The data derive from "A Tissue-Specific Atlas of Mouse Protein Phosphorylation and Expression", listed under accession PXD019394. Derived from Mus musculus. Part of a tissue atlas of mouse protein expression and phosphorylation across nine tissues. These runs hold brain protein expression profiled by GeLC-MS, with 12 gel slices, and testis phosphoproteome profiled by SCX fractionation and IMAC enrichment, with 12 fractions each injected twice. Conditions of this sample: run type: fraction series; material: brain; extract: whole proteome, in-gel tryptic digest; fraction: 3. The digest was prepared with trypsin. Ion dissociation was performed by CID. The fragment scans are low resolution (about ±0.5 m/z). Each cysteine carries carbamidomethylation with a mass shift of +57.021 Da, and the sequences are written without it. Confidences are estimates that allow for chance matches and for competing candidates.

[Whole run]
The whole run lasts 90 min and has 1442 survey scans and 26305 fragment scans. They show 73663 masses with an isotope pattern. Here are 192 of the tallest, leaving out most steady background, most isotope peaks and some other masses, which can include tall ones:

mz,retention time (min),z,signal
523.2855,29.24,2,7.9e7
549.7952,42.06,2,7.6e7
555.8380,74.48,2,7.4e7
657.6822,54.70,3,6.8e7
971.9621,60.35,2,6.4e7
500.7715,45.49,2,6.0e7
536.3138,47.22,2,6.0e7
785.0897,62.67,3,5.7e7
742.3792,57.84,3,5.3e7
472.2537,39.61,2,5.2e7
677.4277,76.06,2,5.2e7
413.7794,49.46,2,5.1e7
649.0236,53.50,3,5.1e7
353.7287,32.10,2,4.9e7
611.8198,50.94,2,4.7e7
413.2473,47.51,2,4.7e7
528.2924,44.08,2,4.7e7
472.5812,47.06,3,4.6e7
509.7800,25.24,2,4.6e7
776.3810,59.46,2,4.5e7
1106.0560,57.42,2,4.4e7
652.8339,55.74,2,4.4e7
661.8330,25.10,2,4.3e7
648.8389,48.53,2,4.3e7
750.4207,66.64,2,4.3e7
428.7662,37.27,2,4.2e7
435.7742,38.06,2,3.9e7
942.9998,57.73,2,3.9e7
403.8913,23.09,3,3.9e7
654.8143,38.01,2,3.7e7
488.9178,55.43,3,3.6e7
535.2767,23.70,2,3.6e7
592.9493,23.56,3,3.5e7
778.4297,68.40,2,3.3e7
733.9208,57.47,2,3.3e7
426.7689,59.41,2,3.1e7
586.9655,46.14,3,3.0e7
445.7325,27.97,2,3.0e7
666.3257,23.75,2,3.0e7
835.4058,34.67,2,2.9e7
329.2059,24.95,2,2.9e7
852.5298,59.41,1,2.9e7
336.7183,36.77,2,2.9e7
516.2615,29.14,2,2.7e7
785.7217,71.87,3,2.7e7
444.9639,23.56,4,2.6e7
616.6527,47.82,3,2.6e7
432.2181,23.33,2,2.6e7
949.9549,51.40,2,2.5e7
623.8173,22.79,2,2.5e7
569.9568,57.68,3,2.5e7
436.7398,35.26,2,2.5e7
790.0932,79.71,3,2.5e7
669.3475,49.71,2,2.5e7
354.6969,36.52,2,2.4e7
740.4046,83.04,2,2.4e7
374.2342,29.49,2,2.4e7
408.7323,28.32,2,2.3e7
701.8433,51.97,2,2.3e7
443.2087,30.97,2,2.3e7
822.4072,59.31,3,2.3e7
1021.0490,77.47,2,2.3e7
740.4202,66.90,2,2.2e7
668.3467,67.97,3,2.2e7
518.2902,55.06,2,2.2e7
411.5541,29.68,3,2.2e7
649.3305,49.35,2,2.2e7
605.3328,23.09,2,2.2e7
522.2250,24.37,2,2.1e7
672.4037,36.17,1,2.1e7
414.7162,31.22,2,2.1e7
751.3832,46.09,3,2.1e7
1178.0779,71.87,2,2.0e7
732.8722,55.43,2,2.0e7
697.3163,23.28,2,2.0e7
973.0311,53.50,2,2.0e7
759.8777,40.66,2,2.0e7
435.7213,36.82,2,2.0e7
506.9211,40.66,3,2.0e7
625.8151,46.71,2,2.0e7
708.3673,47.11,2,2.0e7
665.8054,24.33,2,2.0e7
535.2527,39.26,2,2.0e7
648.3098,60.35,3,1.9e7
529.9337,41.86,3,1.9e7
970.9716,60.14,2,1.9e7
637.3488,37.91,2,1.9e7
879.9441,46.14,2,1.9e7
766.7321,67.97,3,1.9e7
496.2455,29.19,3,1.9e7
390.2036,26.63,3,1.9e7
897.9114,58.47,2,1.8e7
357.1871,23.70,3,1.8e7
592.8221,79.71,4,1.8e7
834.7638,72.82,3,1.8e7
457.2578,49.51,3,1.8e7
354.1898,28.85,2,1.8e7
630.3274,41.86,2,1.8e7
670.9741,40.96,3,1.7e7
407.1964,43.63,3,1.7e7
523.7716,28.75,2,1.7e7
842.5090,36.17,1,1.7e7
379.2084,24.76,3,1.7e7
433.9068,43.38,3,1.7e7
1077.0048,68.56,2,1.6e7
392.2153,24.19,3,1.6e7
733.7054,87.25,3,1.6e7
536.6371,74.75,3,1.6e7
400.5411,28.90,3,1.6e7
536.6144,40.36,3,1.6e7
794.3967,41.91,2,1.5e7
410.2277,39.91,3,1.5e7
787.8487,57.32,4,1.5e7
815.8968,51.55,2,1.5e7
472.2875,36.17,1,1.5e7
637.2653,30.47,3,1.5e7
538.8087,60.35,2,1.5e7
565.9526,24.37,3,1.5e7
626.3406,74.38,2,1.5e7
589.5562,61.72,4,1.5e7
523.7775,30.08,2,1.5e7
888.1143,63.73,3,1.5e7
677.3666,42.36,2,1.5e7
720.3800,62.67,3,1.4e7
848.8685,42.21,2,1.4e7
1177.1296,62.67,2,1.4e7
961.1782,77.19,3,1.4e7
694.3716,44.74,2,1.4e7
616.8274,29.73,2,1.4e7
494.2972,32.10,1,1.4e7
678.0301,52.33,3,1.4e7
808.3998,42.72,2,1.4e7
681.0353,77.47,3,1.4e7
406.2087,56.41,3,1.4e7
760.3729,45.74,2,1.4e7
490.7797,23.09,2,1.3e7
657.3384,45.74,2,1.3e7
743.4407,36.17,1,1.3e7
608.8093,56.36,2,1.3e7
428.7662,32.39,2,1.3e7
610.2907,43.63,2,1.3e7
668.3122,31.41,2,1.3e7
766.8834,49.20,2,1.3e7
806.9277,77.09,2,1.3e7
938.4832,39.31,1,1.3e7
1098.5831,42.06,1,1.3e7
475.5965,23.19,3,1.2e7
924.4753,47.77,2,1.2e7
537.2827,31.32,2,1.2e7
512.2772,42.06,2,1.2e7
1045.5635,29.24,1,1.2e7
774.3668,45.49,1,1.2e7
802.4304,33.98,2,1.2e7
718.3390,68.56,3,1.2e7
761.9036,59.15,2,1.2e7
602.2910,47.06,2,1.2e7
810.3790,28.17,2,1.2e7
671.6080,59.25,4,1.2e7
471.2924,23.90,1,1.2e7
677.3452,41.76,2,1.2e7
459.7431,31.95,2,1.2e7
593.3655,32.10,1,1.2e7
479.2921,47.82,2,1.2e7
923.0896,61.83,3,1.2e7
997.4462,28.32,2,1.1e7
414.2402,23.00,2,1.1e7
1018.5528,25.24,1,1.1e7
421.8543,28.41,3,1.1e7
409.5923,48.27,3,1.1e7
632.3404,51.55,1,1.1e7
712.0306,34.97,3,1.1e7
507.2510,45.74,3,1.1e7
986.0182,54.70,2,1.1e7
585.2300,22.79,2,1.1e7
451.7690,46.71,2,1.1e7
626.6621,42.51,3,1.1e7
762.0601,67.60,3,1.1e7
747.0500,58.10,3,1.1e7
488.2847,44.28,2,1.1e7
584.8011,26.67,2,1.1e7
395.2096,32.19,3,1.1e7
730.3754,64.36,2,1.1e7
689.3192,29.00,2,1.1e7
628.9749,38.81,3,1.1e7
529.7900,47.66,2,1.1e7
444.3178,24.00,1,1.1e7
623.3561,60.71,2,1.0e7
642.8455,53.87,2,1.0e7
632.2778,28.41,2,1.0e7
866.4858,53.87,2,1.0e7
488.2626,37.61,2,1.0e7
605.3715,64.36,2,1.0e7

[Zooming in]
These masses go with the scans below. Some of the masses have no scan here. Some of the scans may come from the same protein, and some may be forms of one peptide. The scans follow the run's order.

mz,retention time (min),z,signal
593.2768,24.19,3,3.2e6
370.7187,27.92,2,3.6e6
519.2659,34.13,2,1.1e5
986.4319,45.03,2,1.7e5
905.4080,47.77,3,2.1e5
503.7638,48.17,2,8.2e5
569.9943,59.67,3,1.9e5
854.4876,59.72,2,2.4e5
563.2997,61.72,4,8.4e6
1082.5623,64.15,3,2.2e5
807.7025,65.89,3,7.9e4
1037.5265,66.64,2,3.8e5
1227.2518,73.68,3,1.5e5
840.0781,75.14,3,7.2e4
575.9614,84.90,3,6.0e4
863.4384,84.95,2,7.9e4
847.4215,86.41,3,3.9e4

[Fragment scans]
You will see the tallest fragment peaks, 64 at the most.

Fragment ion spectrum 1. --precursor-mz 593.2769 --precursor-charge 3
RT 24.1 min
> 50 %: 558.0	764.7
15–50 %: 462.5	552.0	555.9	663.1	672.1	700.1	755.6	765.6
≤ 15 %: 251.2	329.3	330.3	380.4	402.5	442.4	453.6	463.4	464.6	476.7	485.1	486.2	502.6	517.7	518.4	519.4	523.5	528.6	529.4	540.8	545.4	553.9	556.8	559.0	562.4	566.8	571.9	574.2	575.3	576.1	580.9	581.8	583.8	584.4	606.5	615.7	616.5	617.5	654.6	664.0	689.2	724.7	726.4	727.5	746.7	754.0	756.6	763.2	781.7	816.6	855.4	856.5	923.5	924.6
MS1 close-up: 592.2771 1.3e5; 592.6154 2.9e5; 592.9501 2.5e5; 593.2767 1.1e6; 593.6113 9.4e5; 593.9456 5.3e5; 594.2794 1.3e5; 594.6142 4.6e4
Peptide: not identified

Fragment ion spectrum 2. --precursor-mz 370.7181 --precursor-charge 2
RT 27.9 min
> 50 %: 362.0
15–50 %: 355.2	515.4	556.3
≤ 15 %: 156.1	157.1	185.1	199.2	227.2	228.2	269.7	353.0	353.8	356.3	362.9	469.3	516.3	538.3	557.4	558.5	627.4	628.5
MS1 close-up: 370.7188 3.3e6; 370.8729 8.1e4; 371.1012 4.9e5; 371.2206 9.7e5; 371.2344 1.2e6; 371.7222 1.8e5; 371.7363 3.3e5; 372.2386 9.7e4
Peptide: no confident match

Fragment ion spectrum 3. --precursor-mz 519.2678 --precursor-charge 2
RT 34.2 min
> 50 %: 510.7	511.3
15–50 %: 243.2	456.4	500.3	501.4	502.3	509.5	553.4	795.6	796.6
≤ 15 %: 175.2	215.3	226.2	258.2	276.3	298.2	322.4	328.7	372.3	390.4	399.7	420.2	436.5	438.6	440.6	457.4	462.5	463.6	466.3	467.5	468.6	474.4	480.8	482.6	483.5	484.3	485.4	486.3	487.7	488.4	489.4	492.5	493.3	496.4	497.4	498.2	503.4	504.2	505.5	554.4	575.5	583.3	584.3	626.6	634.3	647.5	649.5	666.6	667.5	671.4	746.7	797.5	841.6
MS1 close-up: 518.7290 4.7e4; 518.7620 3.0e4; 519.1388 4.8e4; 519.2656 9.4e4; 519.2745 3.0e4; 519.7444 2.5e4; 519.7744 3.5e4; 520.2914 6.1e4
Peptide: ELEYLTNR (very low); or LEELYNTR (very low)
More than one peptide fits the precursor and some of the fragments.
Peak labels under the best match: 510.7 parent-H2O(2+), 795.6 y6, 243.2 b2, 666.6 y5, 390.4 y3, 485.4 y4-H2O, 372.3 b3, 215.3 a2, 667.5 y5 M+1, 649.5 y5-NH3, 175.2 y1

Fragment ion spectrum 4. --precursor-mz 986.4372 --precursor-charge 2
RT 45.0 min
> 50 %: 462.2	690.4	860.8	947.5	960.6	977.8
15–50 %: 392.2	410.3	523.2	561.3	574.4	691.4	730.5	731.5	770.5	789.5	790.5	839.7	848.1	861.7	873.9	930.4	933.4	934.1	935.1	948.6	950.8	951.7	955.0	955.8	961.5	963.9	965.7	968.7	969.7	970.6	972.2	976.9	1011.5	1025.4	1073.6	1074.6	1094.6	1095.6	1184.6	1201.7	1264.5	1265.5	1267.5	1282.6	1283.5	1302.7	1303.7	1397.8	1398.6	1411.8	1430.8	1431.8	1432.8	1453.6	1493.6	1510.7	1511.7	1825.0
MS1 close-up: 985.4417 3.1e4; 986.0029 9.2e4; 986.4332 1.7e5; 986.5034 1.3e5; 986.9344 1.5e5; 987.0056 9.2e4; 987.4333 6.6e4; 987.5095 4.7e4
Peptide: NYNQDDQFSAVEVGEEK (high)
Source protein: Zinc finger FYVE domain-containing protein (Zfyve9, A2A8R0)
Peak labels: 690.4 y6, 462.2 y4, 947.5 y9, 977.8 parent-H2O(2+), 848.1 y15(2+), 1094.6 y10, 789.5 y7, 691.4 y6 M+1, 1282.6 b11, 1095.6 y10 M+1, 948.6 y9 M+1, 561.3 y5, 1510.7 b13, 1511.7 b13 M+1, 1493.6 b13-NH3, 790.5 y7 M+1, 392.2 b3, 1283.5 b11 M+1, 1025.4 b8, 1264.5 b11-H2O, 1265.5 b11-H2O M+1

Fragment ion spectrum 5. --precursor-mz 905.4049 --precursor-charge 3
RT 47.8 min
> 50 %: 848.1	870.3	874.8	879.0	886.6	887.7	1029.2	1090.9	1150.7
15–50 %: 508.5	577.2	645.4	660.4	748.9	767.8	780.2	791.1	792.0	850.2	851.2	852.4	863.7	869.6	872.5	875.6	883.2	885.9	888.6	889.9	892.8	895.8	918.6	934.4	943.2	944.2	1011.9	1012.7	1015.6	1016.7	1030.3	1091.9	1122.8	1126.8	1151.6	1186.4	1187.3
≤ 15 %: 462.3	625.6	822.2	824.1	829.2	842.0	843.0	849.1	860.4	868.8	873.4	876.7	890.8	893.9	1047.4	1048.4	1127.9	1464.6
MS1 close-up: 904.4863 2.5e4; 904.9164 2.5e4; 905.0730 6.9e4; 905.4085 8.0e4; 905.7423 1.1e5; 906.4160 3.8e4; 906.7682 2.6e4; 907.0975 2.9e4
Peptide: GDAVAGWGDHPALGCPHPPEDDSSLR as its M+1 isotope (fairly high)
Source protein: Serine/threonine-protein kinase LMTK3 (Lmtk3, Q5XJV6)
Peak labels: 874.8 y16(2+), 848.1 y24(3+), 1029.2 y19(2+), 1150.7 y21(2+), 1011.9 b20(2+), 1015.6 y9, 1186.4 y22(2+), 943.2 y17(2+), 850.2 b17(2+), 1016.7 y9 M+1, 508.5 y9(2+), 1126.8 b22(2+), 577.2 y5, 918.6 y8, 1464.6 b15, 829.2 b9, 462.3 y4

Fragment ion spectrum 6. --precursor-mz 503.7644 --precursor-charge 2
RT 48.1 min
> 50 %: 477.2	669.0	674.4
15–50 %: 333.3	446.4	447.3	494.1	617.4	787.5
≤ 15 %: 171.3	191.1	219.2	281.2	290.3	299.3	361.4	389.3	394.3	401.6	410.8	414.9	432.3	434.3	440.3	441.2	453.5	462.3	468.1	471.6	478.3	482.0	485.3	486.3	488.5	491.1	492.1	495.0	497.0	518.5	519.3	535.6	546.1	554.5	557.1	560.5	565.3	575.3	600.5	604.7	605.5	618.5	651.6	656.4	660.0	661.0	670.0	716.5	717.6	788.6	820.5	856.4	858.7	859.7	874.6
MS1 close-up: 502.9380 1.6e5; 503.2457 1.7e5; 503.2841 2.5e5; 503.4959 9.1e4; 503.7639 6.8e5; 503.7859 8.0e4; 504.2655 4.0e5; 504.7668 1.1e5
Peptide: FANRQGSAR (low)
Source protein: Dedicator of cytokinesis protein 7 (Dock7, Q8R1A4), if the peptide is right
Peak labels: 674.4 y6, 333.3 y3 or b3, 617.4 b5, 219.2 b2, 656.4 b6-H2O or y6-H2O, 518.5 y5, 618.5 b5 M+1, 519.3 y5 M+1

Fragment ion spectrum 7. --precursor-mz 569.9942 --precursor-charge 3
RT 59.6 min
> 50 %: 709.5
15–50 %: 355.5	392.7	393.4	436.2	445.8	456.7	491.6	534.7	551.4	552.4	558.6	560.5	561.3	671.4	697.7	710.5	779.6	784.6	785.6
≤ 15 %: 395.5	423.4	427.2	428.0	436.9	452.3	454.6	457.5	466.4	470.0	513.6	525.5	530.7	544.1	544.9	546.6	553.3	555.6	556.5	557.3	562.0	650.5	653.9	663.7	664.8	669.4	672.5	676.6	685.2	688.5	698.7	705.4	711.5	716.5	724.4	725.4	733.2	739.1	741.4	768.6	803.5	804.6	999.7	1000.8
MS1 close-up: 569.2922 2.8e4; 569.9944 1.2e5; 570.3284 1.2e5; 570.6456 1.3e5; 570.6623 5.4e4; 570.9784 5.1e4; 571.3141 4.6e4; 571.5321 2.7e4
Peptide: VPYTPLLSQPGPTLPK (fairly high)
Source protein: Netrin receptor DCC (Dcc, P70211)
Peak labels: 709.5 y7, 355.5 y7(2+), 710.5 y7 M+1, 558.6 b5, 784.6 b7, 491.6 b9-H2O(2+), 671.4 b6, 555.6 y5, 733.2 b14(2+), 999.7 b9, 676.6 b13(2+), 672.5 b6 M+1, 1000.8 b9 M+1

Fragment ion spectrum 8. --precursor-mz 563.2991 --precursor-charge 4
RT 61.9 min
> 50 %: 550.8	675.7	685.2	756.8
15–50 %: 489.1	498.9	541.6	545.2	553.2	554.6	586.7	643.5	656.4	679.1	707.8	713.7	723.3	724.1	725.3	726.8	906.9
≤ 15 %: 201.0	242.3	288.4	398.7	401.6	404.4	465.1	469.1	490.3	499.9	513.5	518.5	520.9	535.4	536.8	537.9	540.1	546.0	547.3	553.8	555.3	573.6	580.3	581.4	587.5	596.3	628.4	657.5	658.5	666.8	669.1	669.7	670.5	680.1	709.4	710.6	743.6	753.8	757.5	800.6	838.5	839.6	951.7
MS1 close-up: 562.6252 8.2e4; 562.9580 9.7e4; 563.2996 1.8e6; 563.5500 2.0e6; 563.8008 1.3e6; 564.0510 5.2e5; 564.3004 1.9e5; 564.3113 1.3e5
Peptide: unassigned

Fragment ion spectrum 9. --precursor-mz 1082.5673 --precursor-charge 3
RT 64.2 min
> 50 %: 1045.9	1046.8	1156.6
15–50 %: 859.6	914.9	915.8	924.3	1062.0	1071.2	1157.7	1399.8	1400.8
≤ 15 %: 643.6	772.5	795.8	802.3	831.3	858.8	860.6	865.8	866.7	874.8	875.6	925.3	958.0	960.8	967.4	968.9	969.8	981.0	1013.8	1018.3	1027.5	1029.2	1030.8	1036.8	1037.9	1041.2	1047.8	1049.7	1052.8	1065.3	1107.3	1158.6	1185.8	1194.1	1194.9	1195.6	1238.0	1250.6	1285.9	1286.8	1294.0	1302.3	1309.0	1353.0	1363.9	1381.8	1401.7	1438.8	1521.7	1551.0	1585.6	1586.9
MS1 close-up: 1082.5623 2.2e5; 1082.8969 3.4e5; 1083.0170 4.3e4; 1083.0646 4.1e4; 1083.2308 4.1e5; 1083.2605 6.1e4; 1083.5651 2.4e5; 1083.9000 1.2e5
Peptide: ILDPSSHPLSFNPALASVNEPTVSETGPQLK (fairly high)
Source protein: Zinc finger FYVE domain-containing protein (Zfyve9, A2A8R0)
Peak labels: 1045.9 b20(2+), 1156.6 y11, 1399.8 y13, 1157.7 y11 M+1, 1400.8 y13 M+1, 924.3 b18(2+), 859.6 y8, 969.8 y19(2+), 981.0 b19(2+), 865.8 b17-H2O(2+), 1302.3 b25(2+), 1194.1 b23(2+), 1309.0 b12 or y25-NH3(2+), 860.6 y8 M+1, 831.3 b16(2+), 1238.0 b24(2+), 795.8 b15(2+), 874.8 b17(2+), 1036.8 b20-H2O(2+), 960.8 b9 or y19-H2O(2+), 772.5 y7, 1353.0 b26(2+), 1285.9 y12

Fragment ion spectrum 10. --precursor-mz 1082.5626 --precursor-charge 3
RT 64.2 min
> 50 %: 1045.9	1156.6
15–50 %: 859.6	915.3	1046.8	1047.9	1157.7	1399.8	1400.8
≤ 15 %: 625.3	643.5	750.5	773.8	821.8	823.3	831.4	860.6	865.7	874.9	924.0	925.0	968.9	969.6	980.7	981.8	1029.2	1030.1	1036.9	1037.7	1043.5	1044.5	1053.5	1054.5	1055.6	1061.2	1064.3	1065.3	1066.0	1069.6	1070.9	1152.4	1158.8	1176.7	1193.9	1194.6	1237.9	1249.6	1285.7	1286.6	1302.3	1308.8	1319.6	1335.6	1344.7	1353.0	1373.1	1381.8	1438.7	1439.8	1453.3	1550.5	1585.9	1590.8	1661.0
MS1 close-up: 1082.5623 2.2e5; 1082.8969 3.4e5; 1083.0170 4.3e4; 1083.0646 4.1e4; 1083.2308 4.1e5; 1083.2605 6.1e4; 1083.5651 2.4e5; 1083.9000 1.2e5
The same precursor as scan 9 and at about the same time. The peaks in common include scan 9's b24(2+), b25(2+), b26(2+), y8, y11, y12, y13 and y19(2+).
Peptide: ILDPSSHPLSFNPALASVNEPTVSETGPQLK (fairly high)
Source protein: Zinc finger FYVE domain-containing protein (Zfyve9, A2A8R0)
Peak labels: 1045.9 b20(2+), 1156.6 y11, 1399.8 y13, 1157.7 y11 M+1, 915.3 b18-H2O(2+), 1400.8 y13 M+1, 859.6 y8, 1302.3 b25(2+), 1036.9 b20-H2O(2+) or b20-NH3(2+), 874.9 b17(2+), 1285.7 y12, 1585.9 y15, 831.4 b16(2+), 1176.7 b11-H2O, 1194.6 b11, 643.5 y6, 1550.5 b30(2+), 969.6 y19(2+), 924.0 b18(2+), 1286.6 y12 M+1, 860.6 y8 M+1, 1353.0 b26(2+), 1661.0 b16, 750.5 b7, 1237.9 b24(2+), 1308.8 b12

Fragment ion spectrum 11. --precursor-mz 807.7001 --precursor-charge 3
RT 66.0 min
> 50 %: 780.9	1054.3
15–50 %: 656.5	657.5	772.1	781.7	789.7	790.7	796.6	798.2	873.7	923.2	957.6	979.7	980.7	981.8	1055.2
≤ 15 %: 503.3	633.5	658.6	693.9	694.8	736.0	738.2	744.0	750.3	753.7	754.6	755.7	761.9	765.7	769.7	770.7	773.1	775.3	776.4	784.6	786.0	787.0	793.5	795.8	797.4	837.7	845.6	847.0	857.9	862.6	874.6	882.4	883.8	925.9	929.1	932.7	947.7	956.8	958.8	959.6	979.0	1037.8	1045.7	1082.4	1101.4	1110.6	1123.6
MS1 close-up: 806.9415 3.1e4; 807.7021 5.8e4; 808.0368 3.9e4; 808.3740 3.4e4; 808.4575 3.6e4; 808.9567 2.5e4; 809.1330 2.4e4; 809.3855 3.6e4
Peptide: WQFDVWSNDVTLANHM(+15.99)EAGGK (fairly high)
Source protein: Adenylate cyclase type 5 (Adcy5, P84309)
Peak labels: 1054.3 y19(2+), 873.7 y16(2+), 980.7 y18(2+), 923.2 y17(2+)

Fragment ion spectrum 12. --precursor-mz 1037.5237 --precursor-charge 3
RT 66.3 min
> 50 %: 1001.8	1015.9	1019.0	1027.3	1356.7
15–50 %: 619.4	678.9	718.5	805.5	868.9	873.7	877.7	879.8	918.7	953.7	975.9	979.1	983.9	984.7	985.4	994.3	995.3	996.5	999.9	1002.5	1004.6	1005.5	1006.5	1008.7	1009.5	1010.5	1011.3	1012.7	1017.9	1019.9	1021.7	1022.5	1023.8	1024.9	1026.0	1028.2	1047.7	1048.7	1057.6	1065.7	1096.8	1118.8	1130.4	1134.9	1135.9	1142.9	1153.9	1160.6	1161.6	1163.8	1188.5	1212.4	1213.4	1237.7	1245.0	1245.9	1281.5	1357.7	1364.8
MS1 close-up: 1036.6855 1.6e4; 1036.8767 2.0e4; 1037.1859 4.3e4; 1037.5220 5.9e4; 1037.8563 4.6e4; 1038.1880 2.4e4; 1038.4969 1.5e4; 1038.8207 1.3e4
Peptide: VKLEDENDNPPIFNQPVIELSVSENNR as its M+1 isotope (low); or VKLEDENDNPPIFN(+0.98)QPVIELSVSENNR (very low); or VKLEDENDNPPIFNQ(+0.98)PVIELSVSENNR (very low)
The 1 Da shift has two readings: isotope or deamidation.
Source protein: Protocadherin 9 (Pcdh9, F8VPK8)
Peak labels under the best match: 1027.3 y18(2+), 1356.7 y12, 877.7 b15(2+), 1057.6 b9, 805.5 y7, 1357.7 y12 M+1, 619.4 y5, 918.7 y8, 1160.6 y10, 718.5 y6, 1364.8 b12, 873.7 y15(2+), 975.9 b17(2+), 1096.8 b19(2+), 1047.7 y9, 1161.6 y10 M+1, 678.9 y12(2+)

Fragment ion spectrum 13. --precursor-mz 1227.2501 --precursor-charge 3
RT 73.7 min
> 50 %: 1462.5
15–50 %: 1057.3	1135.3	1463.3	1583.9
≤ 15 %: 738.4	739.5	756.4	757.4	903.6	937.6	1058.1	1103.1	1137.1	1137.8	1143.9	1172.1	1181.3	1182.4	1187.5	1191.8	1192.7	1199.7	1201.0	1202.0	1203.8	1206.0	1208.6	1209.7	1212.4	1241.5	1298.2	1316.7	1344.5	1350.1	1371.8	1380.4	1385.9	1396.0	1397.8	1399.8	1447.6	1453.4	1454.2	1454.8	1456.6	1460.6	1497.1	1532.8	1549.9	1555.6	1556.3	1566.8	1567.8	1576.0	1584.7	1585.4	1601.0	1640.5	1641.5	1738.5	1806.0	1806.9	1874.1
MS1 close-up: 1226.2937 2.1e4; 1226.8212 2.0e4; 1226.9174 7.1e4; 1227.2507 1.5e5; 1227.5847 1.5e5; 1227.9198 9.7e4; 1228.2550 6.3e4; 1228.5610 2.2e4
Peptide: NGEVLGWPENQWRPPLPDNYPEGIDLETDEAK as its M+1 isotope (low); or NGEVLGWPENQWRPPLPDN(+0.98)YPEGIDLETDEAK (very low); or NGEVLGWPEN(+0.98)QWRPPLPDNYPEGIDLETDEAK (very low)
Source protein: Angiotensin-converting enzyme (Ace, P09470), if the peptide is right
Peak labels under the best match: 1462.5 y25(2+), 1057.3 y19(2+), 1583.9 y27(2+), 1135.3 y20(2+), 1640.5 y28(2+), 1555.6 y26(2+), 903.6 y16(2+), 1566.8 b13, 1567.8 b13 M+1, 756.4 b7, 1316.7 y12, 1806.0 y16, 1380.4 b24(2+), 1874.1 b16, 757.4 b7 M+1, 738.4 b7-H2O, 937.6 b16(2+), 1806.9 y16 M+1

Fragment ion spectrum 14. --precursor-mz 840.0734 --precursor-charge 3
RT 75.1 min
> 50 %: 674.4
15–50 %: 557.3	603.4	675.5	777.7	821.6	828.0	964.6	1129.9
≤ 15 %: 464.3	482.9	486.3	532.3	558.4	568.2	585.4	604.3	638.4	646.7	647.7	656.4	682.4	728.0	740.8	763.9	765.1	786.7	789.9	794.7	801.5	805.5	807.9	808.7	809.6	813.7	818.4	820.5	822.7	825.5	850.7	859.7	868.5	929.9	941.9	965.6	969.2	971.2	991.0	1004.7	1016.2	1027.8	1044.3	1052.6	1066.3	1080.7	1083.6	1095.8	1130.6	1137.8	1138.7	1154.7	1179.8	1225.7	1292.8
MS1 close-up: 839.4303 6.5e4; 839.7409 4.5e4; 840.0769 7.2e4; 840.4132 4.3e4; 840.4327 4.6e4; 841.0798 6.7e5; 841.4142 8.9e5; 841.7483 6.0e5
Peptide: IQVTTDMYQVLAANTYQLECR as its M+1 isotope (medium)
Source protein: Adenylate cyclase type 5 (Adcy5, P84309), if the peptide is right
Peak labels: 1129.9 y19-H2O(2+), 1137.8 y9-NH3, 825.5 b15(2+), 682.4 b12(2+), 1080.7 b9, 1083.6 y8, 868.5 y6, 464.3 y3, 1179.8 b10, 1154.7 y9, 1225.7 y10, 971.2 b17(2+), 1292.8 b11

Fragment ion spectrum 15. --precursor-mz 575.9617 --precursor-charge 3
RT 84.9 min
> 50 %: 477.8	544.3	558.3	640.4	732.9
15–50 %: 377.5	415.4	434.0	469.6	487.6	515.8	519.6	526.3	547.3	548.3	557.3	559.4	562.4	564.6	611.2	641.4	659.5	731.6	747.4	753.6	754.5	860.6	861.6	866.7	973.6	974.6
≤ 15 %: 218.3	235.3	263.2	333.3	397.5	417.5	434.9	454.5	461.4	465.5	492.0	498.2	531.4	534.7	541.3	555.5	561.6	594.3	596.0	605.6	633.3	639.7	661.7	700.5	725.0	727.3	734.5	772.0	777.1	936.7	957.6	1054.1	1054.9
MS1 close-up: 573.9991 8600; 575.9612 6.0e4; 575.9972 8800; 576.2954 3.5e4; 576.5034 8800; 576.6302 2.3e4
Peptide: DFGQLAVELLDQSYK (high)
Source protein: Transient receptor potential cation channel subfamily M member 3 (Trpm3, J9SQF3) (or a close relative)
Peak labels: 640.4 y5, 860.6 b8, 641.4 y5 M+1, 434.0 y7(2+), 753.6 y6, 487.6 b9(2+), 861.6 b8 M+1, 377.5 y6(2+), 973.6 b9, 731.6 b7, 866.7 y7, 498.2 y8(2+), 235.3 a2, 397.5 y3, 263.2 b2

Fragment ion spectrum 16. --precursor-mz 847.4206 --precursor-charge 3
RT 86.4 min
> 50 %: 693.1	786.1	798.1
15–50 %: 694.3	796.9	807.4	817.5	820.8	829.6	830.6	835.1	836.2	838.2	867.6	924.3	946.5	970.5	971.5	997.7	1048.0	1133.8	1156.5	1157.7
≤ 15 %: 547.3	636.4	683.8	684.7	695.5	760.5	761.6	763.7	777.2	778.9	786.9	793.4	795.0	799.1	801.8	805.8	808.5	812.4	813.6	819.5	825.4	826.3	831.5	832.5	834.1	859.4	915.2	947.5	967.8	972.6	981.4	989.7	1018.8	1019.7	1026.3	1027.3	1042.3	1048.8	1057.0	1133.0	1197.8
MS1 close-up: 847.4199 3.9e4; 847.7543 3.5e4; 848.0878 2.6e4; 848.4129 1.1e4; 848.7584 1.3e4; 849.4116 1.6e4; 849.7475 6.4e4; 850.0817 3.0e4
Peptide: RGEMETLEPNNLWYLFTGLEK (high)
Source protein: Netrin receptor DCC (Dcc, P70211)
Peak labels: 693.1 b12(2+), 786.1 b13(2+), 798.1 y13(2+), 1156.5 y9, 970.5 y8, 946.5 b8, 924.3 b15(2+), 694.3 y6, 971.5 y8 M+1, 807.4 y7, 817.5 b7, 1048.0 b17(2+), 997.7 b16(2+), 867.6 b14(2+), 636.4 b11(2+), 947.5 b8 M+1, 808.5 y7 M+1, 547.3 y5, 1133.0 b19(2+), 1197.8 b20(2+), 695.5 y6 M+1

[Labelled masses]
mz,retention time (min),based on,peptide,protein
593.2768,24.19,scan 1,no label,-
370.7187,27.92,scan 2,no label,-
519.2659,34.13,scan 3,ELEYLTNR (only a guess),-
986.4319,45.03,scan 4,NYNQDDQFSAVEVGEEK,Zfyve9
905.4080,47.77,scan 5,GDAVAGWGDHPALGCPHPPEDDSSLR as its M+1 isotope,Lmtk3
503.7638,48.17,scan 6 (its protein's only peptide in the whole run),FANRQGSAR (uncertain),"Dock7, if the peptide is right (rests on one peptide)"
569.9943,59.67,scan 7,VPYTPLLSQPGPTLPK,Dcc
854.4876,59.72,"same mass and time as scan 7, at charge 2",VPYTPLLSQPGPTLPK,Dcc
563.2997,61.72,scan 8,no label,-
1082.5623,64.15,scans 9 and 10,ILDPSSHPLSFNPALASVNEPTVSETGPQLK,Zfyve9
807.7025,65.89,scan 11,WQFDVWSNDVTLANHM(+15.99)EAGGK,Adcy5
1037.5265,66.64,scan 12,VKLEDENDNPPIFNQPVIELSVSENNR as its M+1 isotope (uncertain),Pcdh9
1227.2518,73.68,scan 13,NGEVLGWPENQWRPPLPDNYPEGIDLETDEAK as its M+1 isotope (uncertain),"Ace, if the peptide is right"
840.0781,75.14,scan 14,IQVTTDMYQVLAANTYQLECR as its M+1 isotope (uncertain),"Adcy5, if the peptide is right"
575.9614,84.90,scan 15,DFGQLAVELLDQSYK,Trpm3 (or a close relative)
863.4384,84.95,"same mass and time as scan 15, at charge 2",DFGQLAVELLDQSYK,Trpm3 (or a close relative)
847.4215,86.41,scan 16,RGEMETLEPNNLWYLFTGLEK,Dcc

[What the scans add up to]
- Scans 4, 9 and 10: 2 peptides of Zinc finger FYVE domain-containing protein (Zfyve9, A2A8R0). These scans cover residues 39-69 and 118-134 of its 1397 residues.
- Scans 7 and 16: 2 peptides of Netrin receptor DCC (Dcc, P70211). These scans cover residues 668-688 and 1361-1376 of its 1447 residues.